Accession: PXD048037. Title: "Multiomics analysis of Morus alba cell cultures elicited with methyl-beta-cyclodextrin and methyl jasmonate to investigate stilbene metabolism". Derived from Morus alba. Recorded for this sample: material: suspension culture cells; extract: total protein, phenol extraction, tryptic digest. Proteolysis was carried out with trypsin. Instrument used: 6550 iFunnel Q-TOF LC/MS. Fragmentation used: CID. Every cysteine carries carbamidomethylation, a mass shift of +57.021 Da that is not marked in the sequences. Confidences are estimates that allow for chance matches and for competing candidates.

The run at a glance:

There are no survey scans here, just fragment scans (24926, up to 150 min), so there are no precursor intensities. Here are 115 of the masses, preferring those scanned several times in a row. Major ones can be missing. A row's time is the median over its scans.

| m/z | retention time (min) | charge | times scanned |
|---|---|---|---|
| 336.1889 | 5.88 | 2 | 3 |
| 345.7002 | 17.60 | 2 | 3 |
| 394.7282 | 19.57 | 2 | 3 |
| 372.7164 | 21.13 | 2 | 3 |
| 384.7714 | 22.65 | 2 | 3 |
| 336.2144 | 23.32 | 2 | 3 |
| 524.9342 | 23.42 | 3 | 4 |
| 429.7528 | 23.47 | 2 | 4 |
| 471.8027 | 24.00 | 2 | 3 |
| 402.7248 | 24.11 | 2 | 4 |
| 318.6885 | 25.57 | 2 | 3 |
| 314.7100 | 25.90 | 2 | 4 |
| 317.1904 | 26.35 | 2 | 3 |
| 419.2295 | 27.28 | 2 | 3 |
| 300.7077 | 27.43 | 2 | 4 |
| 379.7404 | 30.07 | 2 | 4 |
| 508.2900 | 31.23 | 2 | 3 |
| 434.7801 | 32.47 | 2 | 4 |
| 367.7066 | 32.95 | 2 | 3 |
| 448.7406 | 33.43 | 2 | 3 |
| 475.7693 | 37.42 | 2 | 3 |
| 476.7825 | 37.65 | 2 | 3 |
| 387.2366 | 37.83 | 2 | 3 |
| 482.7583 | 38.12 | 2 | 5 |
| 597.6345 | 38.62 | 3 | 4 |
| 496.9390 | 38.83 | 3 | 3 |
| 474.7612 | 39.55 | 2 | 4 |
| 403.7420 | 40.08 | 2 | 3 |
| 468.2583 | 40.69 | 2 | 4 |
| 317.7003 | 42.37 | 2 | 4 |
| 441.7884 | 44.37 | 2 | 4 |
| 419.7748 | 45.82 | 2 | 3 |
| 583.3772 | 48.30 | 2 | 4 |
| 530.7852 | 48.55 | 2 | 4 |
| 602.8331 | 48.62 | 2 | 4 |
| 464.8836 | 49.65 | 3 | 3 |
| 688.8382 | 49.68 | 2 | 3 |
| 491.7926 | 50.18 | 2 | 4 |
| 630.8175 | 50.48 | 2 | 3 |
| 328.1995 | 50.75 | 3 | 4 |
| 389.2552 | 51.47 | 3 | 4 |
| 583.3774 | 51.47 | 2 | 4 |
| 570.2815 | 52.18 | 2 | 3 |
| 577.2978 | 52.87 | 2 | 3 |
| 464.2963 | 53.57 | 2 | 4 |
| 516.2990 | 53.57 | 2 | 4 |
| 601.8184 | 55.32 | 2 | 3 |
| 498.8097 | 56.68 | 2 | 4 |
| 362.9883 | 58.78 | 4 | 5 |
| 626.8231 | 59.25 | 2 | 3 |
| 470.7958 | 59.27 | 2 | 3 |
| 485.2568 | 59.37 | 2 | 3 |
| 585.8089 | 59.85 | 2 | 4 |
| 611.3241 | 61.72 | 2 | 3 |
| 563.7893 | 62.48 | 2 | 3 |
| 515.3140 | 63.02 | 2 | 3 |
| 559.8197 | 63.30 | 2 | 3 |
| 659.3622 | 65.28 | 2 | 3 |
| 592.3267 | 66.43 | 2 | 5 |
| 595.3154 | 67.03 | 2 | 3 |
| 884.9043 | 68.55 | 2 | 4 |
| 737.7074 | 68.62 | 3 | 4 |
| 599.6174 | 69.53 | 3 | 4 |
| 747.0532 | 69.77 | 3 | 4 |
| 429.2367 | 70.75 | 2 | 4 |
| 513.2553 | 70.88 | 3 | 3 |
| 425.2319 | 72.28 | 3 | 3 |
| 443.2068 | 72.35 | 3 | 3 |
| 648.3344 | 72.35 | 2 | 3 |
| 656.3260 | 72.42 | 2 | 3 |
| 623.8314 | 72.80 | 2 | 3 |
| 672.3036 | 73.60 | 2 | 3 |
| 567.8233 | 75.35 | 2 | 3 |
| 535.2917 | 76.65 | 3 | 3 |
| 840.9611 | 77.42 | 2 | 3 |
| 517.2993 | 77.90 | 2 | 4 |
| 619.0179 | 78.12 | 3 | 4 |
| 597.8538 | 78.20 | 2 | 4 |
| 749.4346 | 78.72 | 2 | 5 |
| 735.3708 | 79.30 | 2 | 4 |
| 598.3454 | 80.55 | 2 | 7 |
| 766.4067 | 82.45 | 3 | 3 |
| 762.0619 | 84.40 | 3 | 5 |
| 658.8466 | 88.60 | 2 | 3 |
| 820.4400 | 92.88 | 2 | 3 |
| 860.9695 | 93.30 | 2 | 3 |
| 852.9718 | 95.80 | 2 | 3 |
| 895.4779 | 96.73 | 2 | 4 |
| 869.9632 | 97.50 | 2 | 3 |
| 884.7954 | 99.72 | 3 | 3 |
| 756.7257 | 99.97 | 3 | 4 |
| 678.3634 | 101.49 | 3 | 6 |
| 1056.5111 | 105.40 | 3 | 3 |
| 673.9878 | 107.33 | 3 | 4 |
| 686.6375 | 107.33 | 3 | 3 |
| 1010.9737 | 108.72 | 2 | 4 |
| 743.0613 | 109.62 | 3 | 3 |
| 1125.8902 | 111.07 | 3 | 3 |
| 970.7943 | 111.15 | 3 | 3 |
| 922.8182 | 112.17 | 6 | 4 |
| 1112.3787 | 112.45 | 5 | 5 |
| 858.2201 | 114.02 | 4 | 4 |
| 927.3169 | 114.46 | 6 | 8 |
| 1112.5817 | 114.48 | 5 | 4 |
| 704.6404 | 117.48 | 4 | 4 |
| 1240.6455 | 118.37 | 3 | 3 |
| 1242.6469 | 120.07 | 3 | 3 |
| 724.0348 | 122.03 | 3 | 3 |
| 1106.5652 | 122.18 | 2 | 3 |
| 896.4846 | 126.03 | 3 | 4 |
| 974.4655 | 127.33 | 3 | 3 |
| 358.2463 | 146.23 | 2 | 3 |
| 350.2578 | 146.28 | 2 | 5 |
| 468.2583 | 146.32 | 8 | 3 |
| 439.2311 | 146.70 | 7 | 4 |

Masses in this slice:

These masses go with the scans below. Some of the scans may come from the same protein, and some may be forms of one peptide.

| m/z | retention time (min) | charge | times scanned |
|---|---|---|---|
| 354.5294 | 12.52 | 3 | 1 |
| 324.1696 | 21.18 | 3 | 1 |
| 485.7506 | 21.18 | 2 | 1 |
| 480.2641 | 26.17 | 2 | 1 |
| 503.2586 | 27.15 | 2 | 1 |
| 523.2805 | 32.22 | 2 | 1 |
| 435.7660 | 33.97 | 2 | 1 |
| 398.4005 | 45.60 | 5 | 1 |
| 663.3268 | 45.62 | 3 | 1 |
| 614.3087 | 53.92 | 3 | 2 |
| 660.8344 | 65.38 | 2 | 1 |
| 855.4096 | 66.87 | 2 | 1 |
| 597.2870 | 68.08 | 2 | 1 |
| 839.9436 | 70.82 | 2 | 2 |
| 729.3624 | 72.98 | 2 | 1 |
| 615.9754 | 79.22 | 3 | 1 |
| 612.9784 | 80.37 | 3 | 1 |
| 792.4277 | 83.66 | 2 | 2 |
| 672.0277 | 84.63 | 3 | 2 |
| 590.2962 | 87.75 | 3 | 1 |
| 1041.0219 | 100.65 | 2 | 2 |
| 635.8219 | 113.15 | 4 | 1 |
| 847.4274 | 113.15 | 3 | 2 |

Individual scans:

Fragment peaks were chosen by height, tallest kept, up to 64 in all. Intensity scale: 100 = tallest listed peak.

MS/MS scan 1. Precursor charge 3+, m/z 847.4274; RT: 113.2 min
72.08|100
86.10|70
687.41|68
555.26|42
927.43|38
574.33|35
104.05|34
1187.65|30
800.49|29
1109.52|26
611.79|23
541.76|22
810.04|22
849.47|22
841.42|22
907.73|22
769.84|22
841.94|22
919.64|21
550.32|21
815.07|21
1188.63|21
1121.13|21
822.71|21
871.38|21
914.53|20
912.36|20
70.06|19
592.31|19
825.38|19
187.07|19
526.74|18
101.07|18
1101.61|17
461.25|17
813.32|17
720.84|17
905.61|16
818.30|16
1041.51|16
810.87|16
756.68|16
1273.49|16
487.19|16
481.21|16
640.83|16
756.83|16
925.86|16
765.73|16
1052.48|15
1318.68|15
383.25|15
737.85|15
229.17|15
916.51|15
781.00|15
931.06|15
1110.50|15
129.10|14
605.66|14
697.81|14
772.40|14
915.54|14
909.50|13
Candidate sequences:
1. IDDHVACAVAGIMSDANILINTAR | 90%
Source protein: Proteasome subunit alpha type (L484_017207, W9R3I6, Morus notabilis)
Peaks accounted for: 461.25 [y4+] | 574.33 [y5+ +I] | 687.41 [y6+ +L] | 800.49 [y7+ +I] | 914.53 [y8+ +N] | 1187.65 [y11+ +SDA] | 1318.68 [y12+ +M] | 481.21 [b4+] | 1052.48 [b10+] | 526.74 [b10++] | 1109.52 [b11+ +G] | 555.26 [b11++] | 611.79 [b12++ +I] | 720.84 [b14++ +MS] | 927.43 [b18++] | 841.42 [precursor-H2O+++] | 72.08 [imm V] | 86.10 [imm L/I] | 104.05 [imm M]

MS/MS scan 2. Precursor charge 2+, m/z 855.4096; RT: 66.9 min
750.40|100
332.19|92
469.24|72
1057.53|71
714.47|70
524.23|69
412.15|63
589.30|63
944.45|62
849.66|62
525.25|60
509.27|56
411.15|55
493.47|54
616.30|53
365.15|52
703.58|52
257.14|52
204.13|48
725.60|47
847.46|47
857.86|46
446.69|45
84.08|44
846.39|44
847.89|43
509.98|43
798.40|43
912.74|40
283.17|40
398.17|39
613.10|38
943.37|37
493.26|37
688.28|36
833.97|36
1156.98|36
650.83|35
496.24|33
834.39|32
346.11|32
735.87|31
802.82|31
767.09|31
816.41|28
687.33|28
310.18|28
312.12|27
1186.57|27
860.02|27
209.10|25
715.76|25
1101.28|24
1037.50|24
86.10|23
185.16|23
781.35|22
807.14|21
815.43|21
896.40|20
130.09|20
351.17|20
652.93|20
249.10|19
Candidate sequences:
1. (pyro)-QPSDLELEQAFHQGK | 99%
Source protein: NAD(P)H dehydrogenase (quinone) (L484_002936, W9SHP8, Morus notabilis)
Peaks accounted for: 204.13 [y2+ +GK] | 332.19 [y3+ +Q] | 469.24 [y4+ +H] | 616.30 [y5+ +F] | 815.43 [y7+ +QA] | 944.45 [y8+ +E] | 1057.53 [y9+ +L] | 1186.57 [y10+ +E] | 209.10 [b2+ +(pyro)-QP] | 411.15 [b4+ +SD] | 524.23 [b5+ +L] | 130.09 [y1-NH3+] | 798.40 [y7-NH3+] | 846.39 [precursor-H2O++] | 86.10 [imm L/I]

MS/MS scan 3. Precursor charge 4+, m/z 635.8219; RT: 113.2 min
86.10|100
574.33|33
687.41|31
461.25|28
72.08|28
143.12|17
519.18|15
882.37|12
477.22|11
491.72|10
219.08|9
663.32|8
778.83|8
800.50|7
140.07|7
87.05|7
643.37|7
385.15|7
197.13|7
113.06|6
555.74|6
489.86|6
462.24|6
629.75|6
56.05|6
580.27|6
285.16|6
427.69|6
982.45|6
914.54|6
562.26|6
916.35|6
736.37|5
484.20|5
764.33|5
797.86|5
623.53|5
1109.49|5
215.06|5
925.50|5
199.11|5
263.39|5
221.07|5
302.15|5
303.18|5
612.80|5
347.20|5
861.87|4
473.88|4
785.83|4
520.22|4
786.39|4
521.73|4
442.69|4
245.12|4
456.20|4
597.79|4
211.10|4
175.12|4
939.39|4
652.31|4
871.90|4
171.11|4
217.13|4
The same neutral mass as scan 1, in a different charge state and at about the same time. Recurring here: that scan's b11+, y4+, y5+, y6+, y7+ and y8+.
Candidate sequences:
1. IDDHVACAVAGIMSDANILINTAR | 90%
Source protein: Proteasome subunit alpha type (L484_017207, W9R3I6, Morus notabilis)
Peaks accounted for: 175.12 [y1+ +R] | 347.20 [y3+ +TA] | 461.25 [y4+ +N] | 574.33 [y5+ +I] | 687.41 [y6+ +L] | 800.50 [y7+ +I] | 914.54 [y8+ +N] | 580.27 [b5+] | 882.37 [b8+ +ACA] | 1109.49 [b11+ +VAG] | 736.37 [y14-NH3++] | 562.26 [b5-H2O+] | 861.87 [b17-H2O++] | 171.11 [int. VA] | 219.08 [int. MS] | 72.08 [imm V] | 86.10 [imm L/I] | 87.05 [imm N]

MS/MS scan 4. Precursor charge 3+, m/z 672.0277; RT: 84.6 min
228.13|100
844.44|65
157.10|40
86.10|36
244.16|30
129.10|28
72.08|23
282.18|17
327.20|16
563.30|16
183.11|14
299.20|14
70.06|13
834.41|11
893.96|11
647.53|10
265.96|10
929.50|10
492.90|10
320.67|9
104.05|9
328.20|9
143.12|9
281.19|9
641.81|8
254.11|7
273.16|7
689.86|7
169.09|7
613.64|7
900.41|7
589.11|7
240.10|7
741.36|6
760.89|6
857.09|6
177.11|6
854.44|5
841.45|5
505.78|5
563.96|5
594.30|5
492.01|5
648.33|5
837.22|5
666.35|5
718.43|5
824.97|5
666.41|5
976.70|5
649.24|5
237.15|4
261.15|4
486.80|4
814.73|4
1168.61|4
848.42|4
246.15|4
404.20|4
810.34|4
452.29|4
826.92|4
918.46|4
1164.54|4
Candidate sequences:
1. GVAVPALDKDTLWEFQPK | 90%
Source protein: V-type proton ATPase catalytic subunit A (L484_003800, W9S238, Morus notabilis)
Peaks accounted for: 244.16 [y2+ +PK] | 648.33 [y5+ +EFQ] | 834.41 [y6+ +W] | 844.44 [y14++] | 893.96 [y15++ +V] | 929.50 [y16++ +A] | 157.10 [b2+ +GV] | 228.13 [b3+ +A] | 327.20 [b4+ +V] | 129.10 [a2+] | 299.20 [a4+] | 666.35 [precursor-NH3+++] | 169.09 [int. PA] | 282.18 [int. PAL] | 70.06 [imm P] | 72.08 [imm V] | 86.10 [imm L/I]

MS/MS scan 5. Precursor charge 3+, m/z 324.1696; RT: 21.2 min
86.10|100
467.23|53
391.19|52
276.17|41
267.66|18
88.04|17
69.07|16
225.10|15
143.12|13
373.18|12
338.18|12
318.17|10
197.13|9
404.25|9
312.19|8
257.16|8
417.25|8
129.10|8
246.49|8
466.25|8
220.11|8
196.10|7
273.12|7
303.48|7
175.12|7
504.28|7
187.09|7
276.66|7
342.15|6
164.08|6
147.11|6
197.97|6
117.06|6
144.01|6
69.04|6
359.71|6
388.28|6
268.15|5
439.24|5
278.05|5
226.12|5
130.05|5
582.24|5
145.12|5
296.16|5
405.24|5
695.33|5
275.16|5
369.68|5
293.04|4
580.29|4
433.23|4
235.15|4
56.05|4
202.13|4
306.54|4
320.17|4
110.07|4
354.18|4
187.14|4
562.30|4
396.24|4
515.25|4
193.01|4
Candidate sequences:
1. SHLEIDTR | 99%
Source protein: Ureidoglycolate hydrolase (L484_016363, W9QEA9, Morus notabilis)
Peaks accounted for: 175.12 [y1+ +R] | 276.17 [y2+ +T] | 391.19 [y3+ +D] | 196.10 [y3++] | 504.28 [y4+ +I] | 225.10 [b2+ +SH] | 338.18 [b3+ +L] | 467.23 [b4+ +E] | 695.33 [b6+ +ID] | 373.18 [y3-H2O+] | 187.09 [y3-H2O++] | 433.23 [y7-H2O++] | 320.17 [b3-H2O+] | 562.30 [b5-H2O+] | 318.17 [precursor-H2O+++] | 86.10 [imm L/I] | 88.04 [imm D] | 110.07 [imm H]

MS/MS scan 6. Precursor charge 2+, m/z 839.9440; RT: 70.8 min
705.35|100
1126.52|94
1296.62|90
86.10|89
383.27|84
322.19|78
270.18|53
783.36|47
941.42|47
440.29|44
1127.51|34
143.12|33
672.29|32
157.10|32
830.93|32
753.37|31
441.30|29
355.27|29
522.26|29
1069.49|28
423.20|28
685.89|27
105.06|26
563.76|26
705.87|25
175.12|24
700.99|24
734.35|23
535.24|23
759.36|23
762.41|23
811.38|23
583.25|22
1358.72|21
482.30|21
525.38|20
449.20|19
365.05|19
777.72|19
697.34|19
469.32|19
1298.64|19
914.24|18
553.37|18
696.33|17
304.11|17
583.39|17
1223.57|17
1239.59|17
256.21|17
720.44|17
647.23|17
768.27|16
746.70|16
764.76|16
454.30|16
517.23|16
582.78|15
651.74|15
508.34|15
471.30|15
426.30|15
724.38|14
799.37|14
Candidate sequences:
1. VGLIGLGQSASSTADFR | 99%
Source protein: Leucine aminopeptidase 3 (L484_002874, W9RX96, Morus notabilis)
Peaks accounted for: 175.12 [y1+ +R] | 322.19 [y2+ +F] | 696.33 [y6+] | 783.36 [y7+ +S] | 941.42 [y9+ +SA] | 1069.49 [y10+ +Q] | 535.24 [y10++] | 1126.52 [y11+ +G] | 563.76 [y11++] | 1239.59 [y12+ +L] | 1296.62 [y13+ +G] | 705.35 [y14++ +I] | 157.10 [b2+ +VG] | 270.18 [b3+ +L] | 383.27 [b4+ +I] | 440.29 [b5+ +G] | 553.37 [b6+ +L] | 753.37 [y15-NH3++] | 720.44 [b8-H2O+] | 355.27 [a4+] | 525.38 [a6+] | 830.93 [precursor-H2O++] | 86.10 [imm L/I]

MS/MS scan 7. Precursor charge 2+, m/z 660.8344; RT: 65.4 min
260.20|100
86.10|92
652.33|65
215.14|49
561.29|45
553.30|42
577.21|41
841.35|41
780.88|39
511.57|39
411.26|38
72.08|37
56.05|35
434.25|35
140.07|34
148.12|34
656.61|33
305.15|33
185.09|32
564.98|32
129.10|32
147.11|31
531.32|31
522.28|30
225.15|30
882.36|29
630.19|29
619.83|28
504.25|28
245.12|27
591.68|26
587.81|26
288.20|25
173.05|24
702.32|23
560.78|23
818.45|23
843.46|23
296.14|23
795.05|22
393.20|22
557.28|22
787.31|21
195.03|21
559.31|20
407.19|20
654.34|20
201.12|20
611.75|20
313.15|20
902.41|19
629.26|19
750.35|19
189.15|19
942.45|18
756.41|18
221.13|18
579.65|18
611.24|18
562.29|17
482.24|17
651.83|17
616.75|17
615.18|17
Candidate sequences:
1. EASFGHGIFDIK | 90%
Source protein: Purple acid phosphatase (L484_019406, W9SFG9, Morus notabilis)
Peaks accounted for: 147.11 [y1+ +K] | 260.20 [y2+ +I] | 522.28 [y4+ +FD] | 560.78 [y10++] | 629.26 [b6+] | 587.81 [y11-NH3++] | 611.24 [b6-H2O+] | 651.83 [precursor-H2O++] | 652.33 [precursor-NH3++] | 86.10 [imm L/I]

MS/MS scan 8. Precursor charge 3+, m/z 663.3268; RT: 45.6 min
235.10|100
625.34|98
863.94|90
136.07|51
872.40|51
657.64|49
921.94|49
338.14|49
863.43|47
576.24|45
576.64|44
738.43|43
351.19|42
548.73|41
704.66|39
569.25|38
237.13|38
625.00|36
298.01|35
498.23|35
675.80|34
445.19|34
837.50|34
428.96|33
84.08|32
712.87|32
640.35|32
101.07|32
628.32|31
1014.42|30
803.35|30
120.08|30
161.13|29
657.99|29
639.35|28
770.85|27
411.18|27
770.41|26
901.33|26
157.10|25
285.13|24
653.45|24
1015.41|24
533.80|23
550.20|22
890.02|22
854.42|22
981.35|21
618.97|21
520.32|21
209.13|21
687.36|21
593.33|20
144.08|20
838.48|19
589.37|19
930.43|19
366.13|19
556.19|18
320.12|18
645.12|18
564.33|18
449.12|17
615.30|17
Candidate sequences:
1. DFGEDHEALHVVQQHVK | 99%
Source protein: 40S ribosomal protein S12 (L484_013506, W9R0I8, Morus notabilis)
Peaks accounted for: 639.35 [y5+] | 738.43 [y6+ +V] | 837.50 [y7+ +V] | 770.41 [y13++] | 863.43 [y15++ +GE] | 320.12 [b3+ +DFG] | 901.33 [b8+] | 1014.42 [b9+ +L] | 576.24 [b10++ +H] | 854.42 [y15-H2O++] | 235.10 [a2+] | 657.64 [precursor-NH3+++] | 84.08 [imm K-NH3] | 120.08 [imm F]

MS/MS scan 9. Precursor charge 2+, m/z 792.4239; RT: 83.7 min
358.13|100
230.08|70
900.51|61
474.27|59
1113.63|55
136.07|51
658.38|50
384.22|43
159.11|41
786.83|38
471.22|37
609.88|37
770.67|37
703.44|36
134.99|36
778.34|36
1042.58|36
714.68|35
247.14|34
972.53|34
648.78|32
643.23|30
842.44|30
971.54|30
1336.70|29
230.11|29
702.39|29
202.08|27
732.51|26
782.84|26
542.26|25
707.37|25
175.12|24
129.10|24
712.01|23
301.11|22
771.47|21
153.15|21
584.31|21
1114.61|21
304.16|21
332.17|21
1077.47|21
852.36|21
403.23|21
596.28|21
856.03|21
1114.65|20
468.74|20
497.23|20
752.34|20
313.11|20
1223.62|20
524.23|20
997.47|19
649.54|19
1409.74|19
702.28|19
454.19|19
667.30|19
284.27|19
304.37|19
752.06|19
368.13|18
Candidate sequences:
1. NDAGLAAAELALAVER | 99%
Source protein: Ureidoglycolate hydrolase (L484_016363, W9QEA9, Morus notabilis)
Peaks accounted for: 175.12 [y1+ +R] | 304.16 [y2+ +E] | 403.23 [y3+ +V] | 474.27 [y4+ +A] | 658.38 [y6+ +AL] | 771.47 [y7+ +L] | 900.51 [y8+ +E] | 971.54 [y9+ +A] | 1042.58 [y10+ +A] | 1113.63 [y11+ +A] | 230.08 [b2+ +ND] | 301.11 [b3+ +A] | 358.13 [b4+ +G] | 471.22 [b5+ +L] | 542.26 [b6+ +A] | 1409.74 [b15+] | 454.19 [b5-NH3+] | 596.28 [b7-NH3+] | 667.30 [b8-NH3+]

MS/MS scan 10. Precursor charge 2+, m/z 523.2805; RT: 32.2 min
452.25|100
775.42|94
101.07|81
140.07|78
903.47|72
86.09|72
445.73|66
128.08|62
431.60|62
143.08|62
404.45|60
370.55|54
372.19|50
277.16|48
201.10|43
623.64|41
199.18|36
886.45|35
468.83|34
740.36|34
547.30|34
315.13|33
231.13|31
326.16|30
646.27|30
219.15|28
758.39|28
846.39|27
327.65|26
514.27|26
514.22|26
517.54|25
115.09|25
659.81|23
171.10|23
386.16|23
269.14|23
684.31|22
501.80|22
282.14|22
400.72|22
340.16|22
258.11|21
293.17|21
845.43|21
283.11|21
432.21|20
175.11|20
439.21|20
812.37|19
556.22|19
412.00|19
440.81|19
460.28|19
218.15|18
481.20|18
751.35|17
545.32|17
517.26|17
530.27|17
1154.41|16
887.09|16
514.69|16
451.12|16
Candidate sequences:
1. AAQDLSEIAK | 99%
Source protein: Protein FATTY ACID EXPORT 3 (L484_012021, W9QS60, Morus notabilis)
Peaks accounted for: 218.15 [y2+ +AK] | 460.28 [y4+ +EI] | 547.30 [y5+ +S] | 775.42 [y7+ +DL] | 903.47 [y8+ +Q] | 452.25 [y8++] | 143.08 [b2+ +AA] | 386.16 [b4+ +QD] | 530.27 [y5-NH3+] | 758.39 [y7-NH3+] | 886.45 [y8-NH3+] | 115.09 [a2+] | 514.27 [precursor-H2O++] | 86.09 [imm L/I] | 101.07 [imm Q]

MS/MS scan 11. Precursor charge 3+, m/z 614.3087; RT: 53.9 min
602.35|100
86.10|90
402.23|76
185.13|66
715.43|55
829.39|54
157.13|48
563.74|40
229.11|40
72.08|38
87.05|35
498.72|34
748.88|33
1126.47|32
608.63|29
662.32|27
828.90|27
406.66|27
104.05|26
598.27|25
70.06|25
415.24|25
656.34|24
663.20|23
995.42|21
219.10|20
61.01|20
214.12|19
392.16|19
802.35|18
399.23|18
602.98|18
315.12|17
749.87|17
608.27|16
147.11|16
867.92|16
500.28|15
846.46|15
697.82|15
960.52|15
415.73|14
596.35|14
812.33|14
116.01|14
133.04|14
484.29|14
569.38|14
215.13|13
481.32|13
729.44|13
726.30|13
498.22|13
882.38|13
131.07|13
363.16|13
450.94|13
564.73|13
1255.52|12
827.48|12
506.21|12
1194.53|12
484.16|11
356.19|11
Candidate sequences:
1. ALCADHNVNMLTVPSAK | 99%
Source protein: 40S ribosomal protein S12 (L484_013506, W9R0I8, Morus notabilis)
Peaks accounted for: 147.11 [y1+ +K] | 402.23 [y4+ +PSA] | 602.35 [y6+ +TV] | 715.43 [y7+ +L] | 846.46 [y8+ +M] | 960.52 [y9+ +N] | 748.88 [y14++] | 828.90 [y15++ +C] | 185.13 [b2+ +AL] | 995.42 [b9+] | 498.22 [b9++] | 1126.47 [b10+ +M] | 563.74 [b10++] | 157.13 [a2+] | 608.63 [precursor-NH3+++] | 484.16 [int. CADH] | 70.06 [imm P] | 72.08 [imm V] | 86.10 [imm L/I] | 87.05 [imm N] | 104.05 [imm M] | 133.04 [imm C(cam)]

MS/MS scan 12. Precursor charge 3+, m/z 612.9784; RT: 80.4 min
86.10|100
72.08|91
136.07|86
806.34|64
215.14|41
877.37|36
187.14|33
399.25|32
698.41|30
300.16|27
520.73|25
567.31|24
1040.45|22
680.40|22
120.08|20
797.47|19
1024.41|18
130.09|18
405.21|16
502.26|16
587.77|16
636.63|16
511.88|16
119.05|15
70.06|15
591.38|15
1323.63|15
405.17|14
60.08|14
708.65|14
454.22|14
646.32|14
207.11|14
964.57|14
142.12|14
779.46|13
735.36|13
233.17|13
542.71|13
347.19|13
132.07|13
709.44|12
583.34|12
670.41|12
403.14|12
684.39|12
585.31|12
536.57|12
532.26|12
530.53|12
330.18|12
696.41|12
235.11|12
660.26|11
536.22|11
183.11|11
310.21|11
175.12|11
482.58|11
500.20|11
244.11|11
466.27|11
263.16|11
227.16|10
Candidate sequences:
1. LTLADALVYACNQGAEK | 99%
Source protein: Leucine aminopeptidase 3 (L484_002874, W9RX96, Morus notabilis)
Peaks accounted for: 347.19 [y3+ +AEK] | 532.26 [y5+ +QG] | 646.32 [y6+ +N] | 806.34 [y7+ +C] | 877.37 [y8+ +A] | 1040.45 [y9+ +Y] | 520.73 [y9++] | 1323.63 [y12+ +ALV] | 215.14 [b2+ +LT] | 585.31 [b6+] | 698.41 [b7+ +L] | 797.47 [b8+ +V] | 130.09 [y1-NH3+] | 310.21 [b3-H2O+] | 567.31 [b6-H2O+] | 680.40 [b7-H2O+] | 779.46 [b8-H2O+] | 187.14 [a2+] | 670.41 [a7+] | 300.16 [int. LAD] | 72.08 [imm V] | 86.10 [imm L/I] | 136.07 [imm Y]

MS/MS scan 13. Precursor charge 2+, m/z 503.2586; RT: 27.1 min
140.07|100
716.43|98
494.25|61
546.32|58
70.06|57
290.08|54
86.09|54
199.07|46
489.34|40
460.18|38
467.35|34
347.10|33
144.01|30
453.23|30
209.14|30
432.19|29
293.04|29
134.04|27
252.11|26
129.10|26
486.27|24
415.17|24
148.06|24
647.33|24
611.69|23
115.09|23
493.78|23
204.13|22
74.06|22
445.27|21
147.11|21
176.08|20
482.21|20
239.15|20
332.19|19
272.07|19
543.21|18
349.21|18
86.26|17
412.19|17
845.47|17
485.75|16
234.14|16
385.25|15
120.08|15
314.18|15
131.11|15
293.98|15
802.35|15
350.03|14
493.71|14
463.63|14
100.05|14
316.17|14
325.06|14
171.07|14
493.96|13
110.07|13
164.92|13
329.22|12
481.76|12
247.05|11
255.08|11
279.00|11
Candidate sequences:
1. CEGLTIQGK | 99%
Source protein: alpha-mannosidase (L484_008682, W9R0T3, Morus notabilis)
Peaks accounted for: 147.11 [y1+ +K] | 204.13 [y2+ +G] | 332.19 [y3+ +Q] | 445.27 [y4+ +I] | 546.32 [y5+ +T] | 716.43 [y7+ +GL] | 845.47 [y8+ +E] | 290.08 [b2+ +CE] | 347.10 [b3+ +G] | 460.18 [b4+ +L] | 314.18 [y3-H2O+] | 272.07 [b2-H2O+] | 494.25 [precursor-H2O++] | 86.09 [imm L/I]

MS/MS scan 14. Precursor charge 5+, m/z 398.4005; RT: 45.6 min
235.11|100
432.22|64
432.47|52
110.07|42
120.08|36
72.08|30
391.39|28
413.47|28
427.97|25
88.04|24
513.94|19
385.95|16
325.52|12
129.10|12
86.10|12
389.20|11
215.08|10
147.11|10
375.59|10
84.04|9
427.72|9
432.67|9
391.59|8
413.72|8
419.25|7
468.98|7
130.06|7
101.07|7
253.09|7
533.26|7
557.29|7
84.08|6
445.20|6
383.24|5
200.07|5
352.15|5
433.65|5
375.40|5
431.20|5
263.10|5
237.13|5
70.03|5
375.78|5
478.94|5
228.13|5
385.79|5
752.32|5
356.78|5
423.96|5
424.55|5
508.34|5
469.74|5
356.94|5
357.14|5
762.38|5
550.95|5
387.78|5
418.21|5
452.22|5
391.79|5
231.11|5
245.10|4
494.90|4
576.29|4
Candidate sequences:
1. DFGEDHEALHVVQQHVK | 90%
Source protein: 40S ribosomal protein S12 (L484_013506, W9R0I8, Morus notabilis)
Peaks accounted for: 147.11 [y1+ +K] | 383.24 [y3+ +HV] | 419.25 [y7++] | 325.52 [y8+++ +H] | 513.94 [y13+++] | 129.10 [y1-H2O+] | 88.04 [a1+] | 235.11 [a2+] | 72.08 [imm V] | 84.04 [imm E-H2O] | 84.08 [imm K-NH3] | 86.10 [imm L/I] | 101.07 [imm Q] | 110.07 [imm H] | 120.08 [imm F]

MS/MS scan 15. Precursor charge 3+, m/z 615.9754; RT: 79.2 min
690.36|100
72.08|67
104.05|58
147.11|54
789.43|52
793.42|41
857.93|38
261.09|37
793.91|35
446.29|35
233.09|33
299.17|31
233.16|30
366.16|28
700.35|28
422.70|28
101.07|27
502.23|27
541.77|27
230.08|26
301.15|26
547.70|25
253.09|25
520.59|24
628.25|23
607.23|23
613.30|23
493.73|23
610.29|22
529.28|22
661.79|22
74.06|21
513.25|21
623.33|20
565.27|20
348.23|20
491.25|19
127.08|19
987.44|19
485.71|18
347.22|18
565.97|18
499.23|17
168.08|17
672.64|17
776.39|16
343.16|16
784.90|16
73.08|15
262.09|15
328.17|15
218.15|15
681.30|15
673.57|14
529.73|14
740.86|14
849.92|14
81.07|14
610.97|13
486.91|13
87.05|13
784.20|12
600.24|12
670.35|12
Candidate sequences:
1. MEVDHFLNAVDEVTVK | 99%
Source protein: Complex III subunit II (a-MPP, Q948V5, Morus alba)
Peaks accounted for: 147.11 [y1+ +K] | 74.06 [y1++] | 347.22 [y3+ +TV] | 446.29 [y4+ +V] | 690.36 [y6+ +DE] | 789.43 [y7+ +V] | 793.42 [y14++] | 857.93 [y15++ +E] | 261.09 [b2+ +ME] | 493.73 [b8++] | 784.90 [y14-NH3++] | 233.09 [a2+] | 610.29 [precursor-NH3+++] | 499.23 [int. VDHF] | 72.08 [imm V] | 104.05 [imm M]

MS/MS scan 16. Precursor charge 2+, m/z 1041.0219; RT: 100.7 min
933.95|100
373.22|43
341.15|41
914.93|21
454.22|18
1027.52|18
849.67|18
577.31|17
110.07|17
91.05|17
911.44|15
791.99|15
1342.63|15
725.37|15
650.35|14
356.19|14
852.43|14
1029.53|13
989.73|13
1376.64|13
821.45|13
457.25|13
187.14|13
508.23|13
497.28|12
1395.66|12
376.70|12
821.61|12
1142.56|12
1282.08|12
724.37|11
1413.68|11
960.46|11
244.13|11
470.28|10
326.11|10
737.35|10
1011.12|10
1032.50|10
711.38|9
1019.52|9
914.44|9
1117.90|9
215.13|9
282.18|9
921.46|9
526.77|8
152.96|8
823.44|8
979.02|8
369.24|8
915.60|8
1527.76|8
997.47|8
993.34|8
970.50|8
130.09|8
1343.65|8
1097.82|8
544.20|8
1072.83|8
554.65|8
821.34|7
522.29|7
Candidate sequences:
1. ITPNELAEADGFVFGFPTR | 99%
Source protein: NAD(P)H dehydrogenase (quinone) (L484_002936, W9SHP8, Morus notabilis)
Peaks accounted for: 373.22 [y3+ +PTR] | 577.31 [y5+ +GF] | 724.37 [y6+ +F] | 823.44 [y7+ +V] | 970.50 [y8+ +F] | 1027.52 [y9+ +G] | 1142.56 [y10+ +D] | 1342.63 [y12+ +EA] | 1413.68 [y13+ +A] | 933.95 [y17++] | 215.13 [b2+ +IT] | 356.19 [y3-NH3+] | 1395.66 [y13-H2O+] | 650.35 [b6-H2O+] | 921.46 [b9-H2O+] | 187.14 [a2+] | 1032.50 [precursor-NH3++] | 341.15 [int. PNE] | 454.22 [int. PNEL]

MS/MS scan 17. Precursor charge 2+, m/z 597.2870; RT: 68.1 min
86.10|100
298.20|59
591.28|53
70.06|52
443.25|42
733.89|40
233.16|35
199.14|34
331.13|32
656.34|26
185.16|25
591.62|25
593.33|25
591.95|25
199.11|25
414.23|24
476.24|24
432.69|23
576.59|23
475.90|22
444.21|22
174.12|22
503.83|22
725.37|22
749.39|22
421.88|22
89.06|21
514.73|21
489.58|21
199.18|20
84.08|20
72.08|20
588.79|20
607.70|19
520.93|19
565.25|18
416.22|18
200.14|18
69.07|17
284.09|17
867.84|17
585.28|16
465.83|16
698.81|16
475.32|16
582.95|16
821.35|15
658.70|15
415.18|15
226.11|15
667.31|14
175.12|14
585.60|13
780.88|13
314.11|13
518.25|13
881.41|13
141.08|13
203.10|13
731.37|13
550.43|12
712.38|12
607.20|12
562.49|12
Candidate sequences: unknown

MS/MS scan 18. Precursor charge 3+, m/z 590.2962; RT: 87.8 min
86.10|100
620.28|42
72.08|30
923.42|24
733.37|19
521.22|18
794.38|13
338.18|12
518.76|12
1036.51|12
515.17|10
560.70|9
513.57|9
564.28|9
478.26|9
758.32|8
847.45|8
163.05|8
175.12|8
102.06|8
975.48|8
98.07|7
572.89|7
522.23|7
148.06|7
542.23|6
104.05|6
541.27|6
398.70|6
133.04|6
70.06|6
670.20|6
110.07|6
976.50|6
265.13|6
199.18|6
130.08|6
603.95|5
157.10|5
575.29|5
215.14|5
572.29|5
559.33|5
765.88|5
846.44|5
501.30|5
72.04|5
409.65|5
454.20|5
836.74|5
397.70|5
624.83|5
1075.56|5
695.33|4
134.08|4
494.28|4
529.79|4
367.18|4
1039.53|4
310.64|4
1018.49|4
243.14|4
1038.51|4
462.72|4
Candidate sequences:
1. THVPEMVELLVDCAR | 99%
Source protein: Complex III subunit II (a-MPP, Q948V5, Morus alba)
Peaks accounted for: 175.12 [y1+ +R] | 521.22 [y4+ +DCA] | 620.28 [y5+ +V] | 310.64 [y5++] | 733.37 [y6+ +L] | 846.44 [y7+ +L] | 975.48 [y8+ +E] | 765.88 [y13++] | 338.18 [b3+ +THV] | 564.28 [b5+ +PE] | 695.33 [b6+ +M] | 794.38 [b7+ +V] | 397.70 [b7++] | 923.42 [b8+ +E] | 1036.51 [b9+ +L] | 518.76 [b9++] | 575.29 [b10++ +L] | 624.83 [b11++ +V] | 1018.49 [b9-H2O+] | 70.06 [imm P] | 72.08 [imm V] | 86.10 [imm L/I] | 102.06 [imm E] | 104.05 [imm M] | 110.07 [imm H]

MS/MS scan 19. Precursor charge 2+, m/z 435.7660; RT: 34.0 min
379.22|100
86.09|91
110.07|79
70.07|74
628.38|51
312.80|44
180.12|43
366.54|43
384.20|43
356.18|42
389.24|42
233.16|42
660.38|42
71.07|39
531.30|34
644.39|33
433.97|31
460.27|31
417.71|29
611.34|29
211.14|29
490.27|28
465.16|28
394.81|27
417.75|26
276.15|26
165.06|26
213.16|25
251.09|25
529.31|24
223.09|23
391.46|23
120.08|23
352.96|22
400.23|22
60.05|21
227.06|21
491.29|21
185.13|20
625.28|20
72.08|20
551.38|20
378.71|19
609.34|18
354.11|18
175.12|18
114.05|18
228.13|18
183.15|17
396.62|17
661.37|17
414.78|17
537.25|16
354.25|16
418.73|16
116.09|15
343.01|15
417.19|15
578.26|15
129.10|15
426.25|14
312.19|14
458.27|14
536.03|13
Candidate sequences:
1. LPGLGSK(carb)R | 25%
Source protein: Leucine aminopeptidase 3 (L484_002874, W9RX96, Morus notabilis), if the peptide is right
Peaks accounted for: 175.12 [y1+ +R] | 490.27 [y4+ +GSK(carb)] | 660.38 [y6+ +GL] | 379.22 [y7++ +P] | 211.14 [b2+ +LP] | 228.13 [int. GLG] | 70.07 [imm P] | 86.09 [imm L/I]

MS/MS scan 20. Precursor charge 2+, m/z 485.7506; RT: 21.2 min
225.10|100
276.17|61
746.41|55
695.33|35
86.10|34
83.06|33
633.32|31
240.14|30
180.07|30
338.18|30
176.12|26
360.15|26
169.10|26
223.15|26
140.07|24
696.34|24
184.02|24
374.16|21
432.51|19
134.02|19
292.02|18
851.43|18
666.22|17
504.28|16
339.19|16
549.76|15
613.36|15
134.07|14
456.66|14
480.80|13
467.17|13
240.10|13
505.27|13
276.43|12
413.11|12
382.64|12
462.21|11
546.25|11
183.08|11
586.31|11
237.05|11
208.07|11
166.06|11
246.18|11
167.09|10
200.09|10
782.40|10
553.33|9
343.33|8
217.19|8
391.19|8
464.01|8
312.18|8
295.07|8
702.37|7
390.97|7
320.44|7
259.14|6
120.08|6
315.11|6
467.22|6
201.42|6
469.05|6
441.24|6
Same neutral mass as scan 5, at another charge and at about the same time. Shared peaks include scan 5's b2+, b3+, b4+, b6+, y2+, y3+ and y4+.
Candidate sequences:
1. SHLEIDTR | 99%
Source protein: Ureidoglycolate hydrolase (L484_016363, W9QEA9, Morus notabilis)
Peaks accounted for: 276.17 [y2+ +TR] | 391.19 [y3+ +D] | 504.28 [y4+ +I] | 633.32 [y5+ +E] | 746.41 [y6+ +L] | 225.10 [b2+ +SH] | 338.18 [b3+ +L] | 467.22 [b4+ +E] | 695.33 [b6+ +ID] | 259.14 [y2-NH3+] | 374.16 [y3-NH3+] | 86.10 [imm L/I]

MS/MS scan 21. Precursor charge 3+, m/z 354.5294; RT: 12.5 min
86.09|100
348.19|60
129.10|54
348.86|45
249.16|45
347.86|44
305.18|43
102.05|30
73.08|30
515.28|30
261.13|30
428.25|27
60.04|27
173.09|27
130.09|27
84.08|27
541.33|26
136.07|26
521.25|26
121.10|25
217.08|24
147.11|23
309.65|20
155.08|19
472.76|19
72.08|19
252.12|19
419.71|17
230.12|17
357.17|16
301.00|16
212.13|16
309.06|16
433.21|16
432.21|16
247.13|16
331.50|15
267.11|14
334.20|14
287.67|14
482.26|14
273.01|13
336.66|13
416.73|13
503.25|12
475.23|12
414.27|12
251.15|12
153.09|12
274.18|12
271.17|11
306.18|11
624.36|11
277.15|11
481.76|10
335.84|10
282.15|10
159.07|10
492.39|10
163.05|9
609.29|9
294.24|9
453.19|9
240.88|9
Candidate sequences:
1. VKAEISEASK | 60%
Source protein: Complex III subunit II (a-MPP, Q948V5, Morus alba), if the peptide is right
Peaks accounted for: 305.18 [y3+ +ASK] | 153.09 [y3++] | 521.25 [y5+ +SE] | 261.13 [y5++] | 481.76 [y9++] | 428.25 [b4+] | 541.33 [b5+ +I] | 271.17 [b5++] | 129.10 [y1-H2O+] | 130.09 [y1-NH3+] | 503.25 [y5-H2O+] | 252.12 [y5-H2O++] | 472.76 [y9-H2O++] | 306.18 [b6-NH3++] | 348.86 [precursor-NH3+++] | 60.04 [imm S] | 72.08 [imm V] | 86.09 [imm L/I] | 102.05 [imm E]

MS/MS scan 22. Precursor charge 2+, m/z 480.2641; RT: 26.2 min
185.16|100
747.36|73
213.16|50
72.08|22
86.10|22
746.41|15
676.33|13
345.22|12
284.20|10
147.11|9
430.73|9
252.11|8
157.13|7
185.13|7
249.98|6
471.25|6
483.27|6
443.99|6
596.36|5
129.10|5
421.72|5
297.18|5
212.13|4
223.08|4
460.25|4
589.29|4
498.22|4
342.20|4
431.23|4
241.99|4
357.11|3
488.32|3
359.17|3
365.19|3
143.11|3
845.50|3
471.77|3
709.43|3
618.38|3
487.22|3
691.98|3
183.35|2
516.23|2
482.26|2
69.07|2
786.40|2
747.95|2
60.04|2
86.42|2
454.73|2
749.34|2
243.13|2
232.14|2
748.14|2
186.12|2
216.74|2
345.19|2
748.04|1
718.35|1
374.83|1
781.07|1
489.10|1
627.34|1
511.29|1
Candidate sequences:
1. VIASEDIGR | 99%
Source protein: Complex III subunit II (a-MPP, Q948V5, Morus alba)
Peaks accounted for: 232.14 [y2+ +GR] | 345.22 [y3+ +I] | 460.25 [y4+ +D] | 589.29 [y5+ +E] | 676.33 [y6+ +S] | 747.36 [y7+ +A] | 430.73 [y8++ +I] | 213.16 [b2+ +VI] | 284.20 [b3+ +A] | 421.72 [y8-H2O++] | 482.26 [b5-H2O+] | 185.16 [a2+] | 471.25 [precursor-H2O++] | 157.13 [int. IA-CO] | 185.13 [int. IA] | 60.04 [imm S] | 72.08 [imm V] | 86.10 [imm L/I]

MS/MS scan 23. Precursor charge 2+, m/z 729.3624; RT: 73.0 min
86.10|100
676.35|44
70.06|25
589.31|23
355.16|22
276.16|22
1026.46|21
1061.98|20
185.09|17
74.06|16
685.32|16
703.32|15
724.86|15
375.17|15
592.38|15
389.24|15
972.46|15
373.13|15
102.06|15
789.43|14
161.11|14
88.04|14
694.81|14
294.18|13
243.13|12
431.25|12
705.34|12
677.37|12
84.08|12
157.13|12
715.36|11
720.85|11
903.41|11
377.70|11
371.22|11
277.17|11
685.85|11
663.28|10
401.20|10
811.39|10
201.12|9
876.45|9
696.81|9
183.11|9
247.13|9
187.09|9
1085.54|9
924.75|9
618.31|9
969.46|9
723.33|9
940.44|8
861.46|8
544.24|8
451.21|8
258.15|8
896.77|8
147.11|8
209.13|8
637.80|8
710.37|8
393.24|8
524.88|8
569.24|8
Candidate sequences:
1. SPTSLDFETSVFK | 99%
Source protein: Acetohydroxy-acid reductoisomerase (L484_004803, W9R9X3, Morus notabilis)
Peaks accounted for: 147.11 [y1+ +K] | 294.18 [y2+ +F] | 393.24 [y3+ +V] | 710.37 [y6+ +ETS] | 972.46 [y8+ +DF] | 1085.54 [y9+ +L] | 685.85 [y12++ +PTS] | 185.09 [b2+ +SP] | 355.16 [b4-H2O+] | 258.15 [a3+] | 720.85 [precursor-NH3++] | 70.06 [imm P] | 74.06 [imm T] | 84.08 [imm K-NH3] | 86.10 [imm L/I] | 88.04 [imm D] | 102.06 [imm E]

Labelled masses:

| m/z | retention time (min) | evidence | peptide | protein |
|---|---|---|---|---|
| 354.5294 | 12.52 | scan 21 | VKAEISEASK (uncertain) | a-MPP, if the peptide is right |
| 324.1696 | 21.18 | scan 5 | SHLEIDTR | Ureidoglycolate hydrolase (W9QEA9) |
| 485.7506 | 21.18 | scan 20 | SHLEIDTR | Ureidoglycolate hydrolase (W9QEA9) |
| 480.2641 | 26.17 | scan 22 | VIASEDIGR | a-MPP |
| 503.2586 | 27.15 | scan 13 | CEGLTIQGK | alpha-mannosidase (W9R0T3) |
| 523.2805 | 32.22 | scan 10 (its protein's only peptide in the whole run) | AAQDLSEIAK | Protein FATTY ACID EXPORT 3 (W9QS60) (rests on one peptide) |
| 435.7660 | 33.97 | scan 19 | LPGLGSK(carb)R (only a guess) | Leucine aminopeptidase 3 (W9RX96), if the peptide is right |
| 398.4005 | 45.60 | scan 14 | DFGEDHEALHVVQQHVK | 40S ribosomal protein S12 (W9R0I8) |
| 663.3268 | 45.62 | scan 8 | DFGEDHEALHVVQQHVK | 40S ribosomal protein S12 (W9R0I8) |
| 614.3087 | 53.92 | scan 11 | ALCADHNVNMLTVPSAK | 40S ribosomal protein S12 (W9R0I8) |
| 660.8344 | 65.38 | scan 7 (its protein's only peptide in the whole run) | EASFGHGIFDIK | Purple acid phosphatase (W9SFG9) (rests on one peptide) |
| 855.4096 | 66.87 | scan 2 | (pyro)-QPSDLELEQAFHQGK | NAD(P)H dehydrogenase (quinone) (W9SHP8) |
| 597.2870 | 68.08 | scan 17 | unlabelled | - |
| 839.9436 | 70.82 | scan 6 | VGLIGLGQSASSTADFR | Leucine aminopeptidase 3 (W9RX96) |
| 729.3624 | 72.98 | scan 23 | SPTSLDFETSVFK | Acetohydroxy-acid reductoisomerase (W9R9X3) |
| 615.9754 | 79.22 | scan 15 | MEVDHFLNAVDEVTVK | a-MPP |
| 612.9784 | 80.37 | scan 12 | LTLADALVYACNQGAEK | Leucine aminopeptidase 3 (W9RX96) |
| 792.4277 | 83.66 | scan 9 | NDAGLAAAELALAVER | Ureidoglycolate hydrolase (W9QEA9) |
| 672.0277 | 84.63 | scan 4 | GVAVPALDKDTLWEFQPK | V-type proton ATPase catalytic subunit A (W9S238) |
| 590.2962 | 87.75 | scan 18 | THVPEMVELLVDCAR | a-MPP |
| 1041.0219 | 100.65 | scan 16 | ITPNELAEADGFVFGFPTR | NAD(P)H dehydrogenase (quinone) (W9SHP8) |
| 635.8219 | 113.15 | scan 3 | IDDHVACAVAGIMSDANILINTAR | Proteasome subunit alpha type (W9R3I6) |
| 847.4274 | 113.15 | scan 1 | IDDHVACAVAGIMSDANILINTAR | Proteasome subunit alpha type (W9R3I6) |

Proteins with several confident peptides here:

- Scans 2 and 16: 2 peptides of NAD(P)H dehydrogenase (quinone) (L484_002936, W9SHP8, Morus notabilis). These scans cover residues 63-81 and 176-190 of its 203 residues.
- Scans 5, 9 and 20: 2 peptides of Ureidoglycolate hydrolase (L484_016363, W9QEA9, Morus notabilis). These scans cover residues 295-310 and 341-348 of its 471 residues.
- Scans 6 and 12: 2 peptides of Leucine aminopeptidase 3 (L484_002874, W9RX96, Morus notabilis). These scans cover residues 155-171 and 438-454 of its 579 residues. Scan 19 may belong here too.
- Scans 8, 11 and 14: 2 peptides of 40S ribosomal protein S12 (L484_013506, W9R0I8, Morus notabilis). These scans cover residues 77-93 and 123-139 of its 141 residues.
- Scans 15, 18 and 22: 3 peptides of Complex III subunit II (a-MPP, Q948V5, Morus alba). These scans cover residues 164-178, 436-444 and 453-468 of its 506 residues. Scan 21 may belong here too.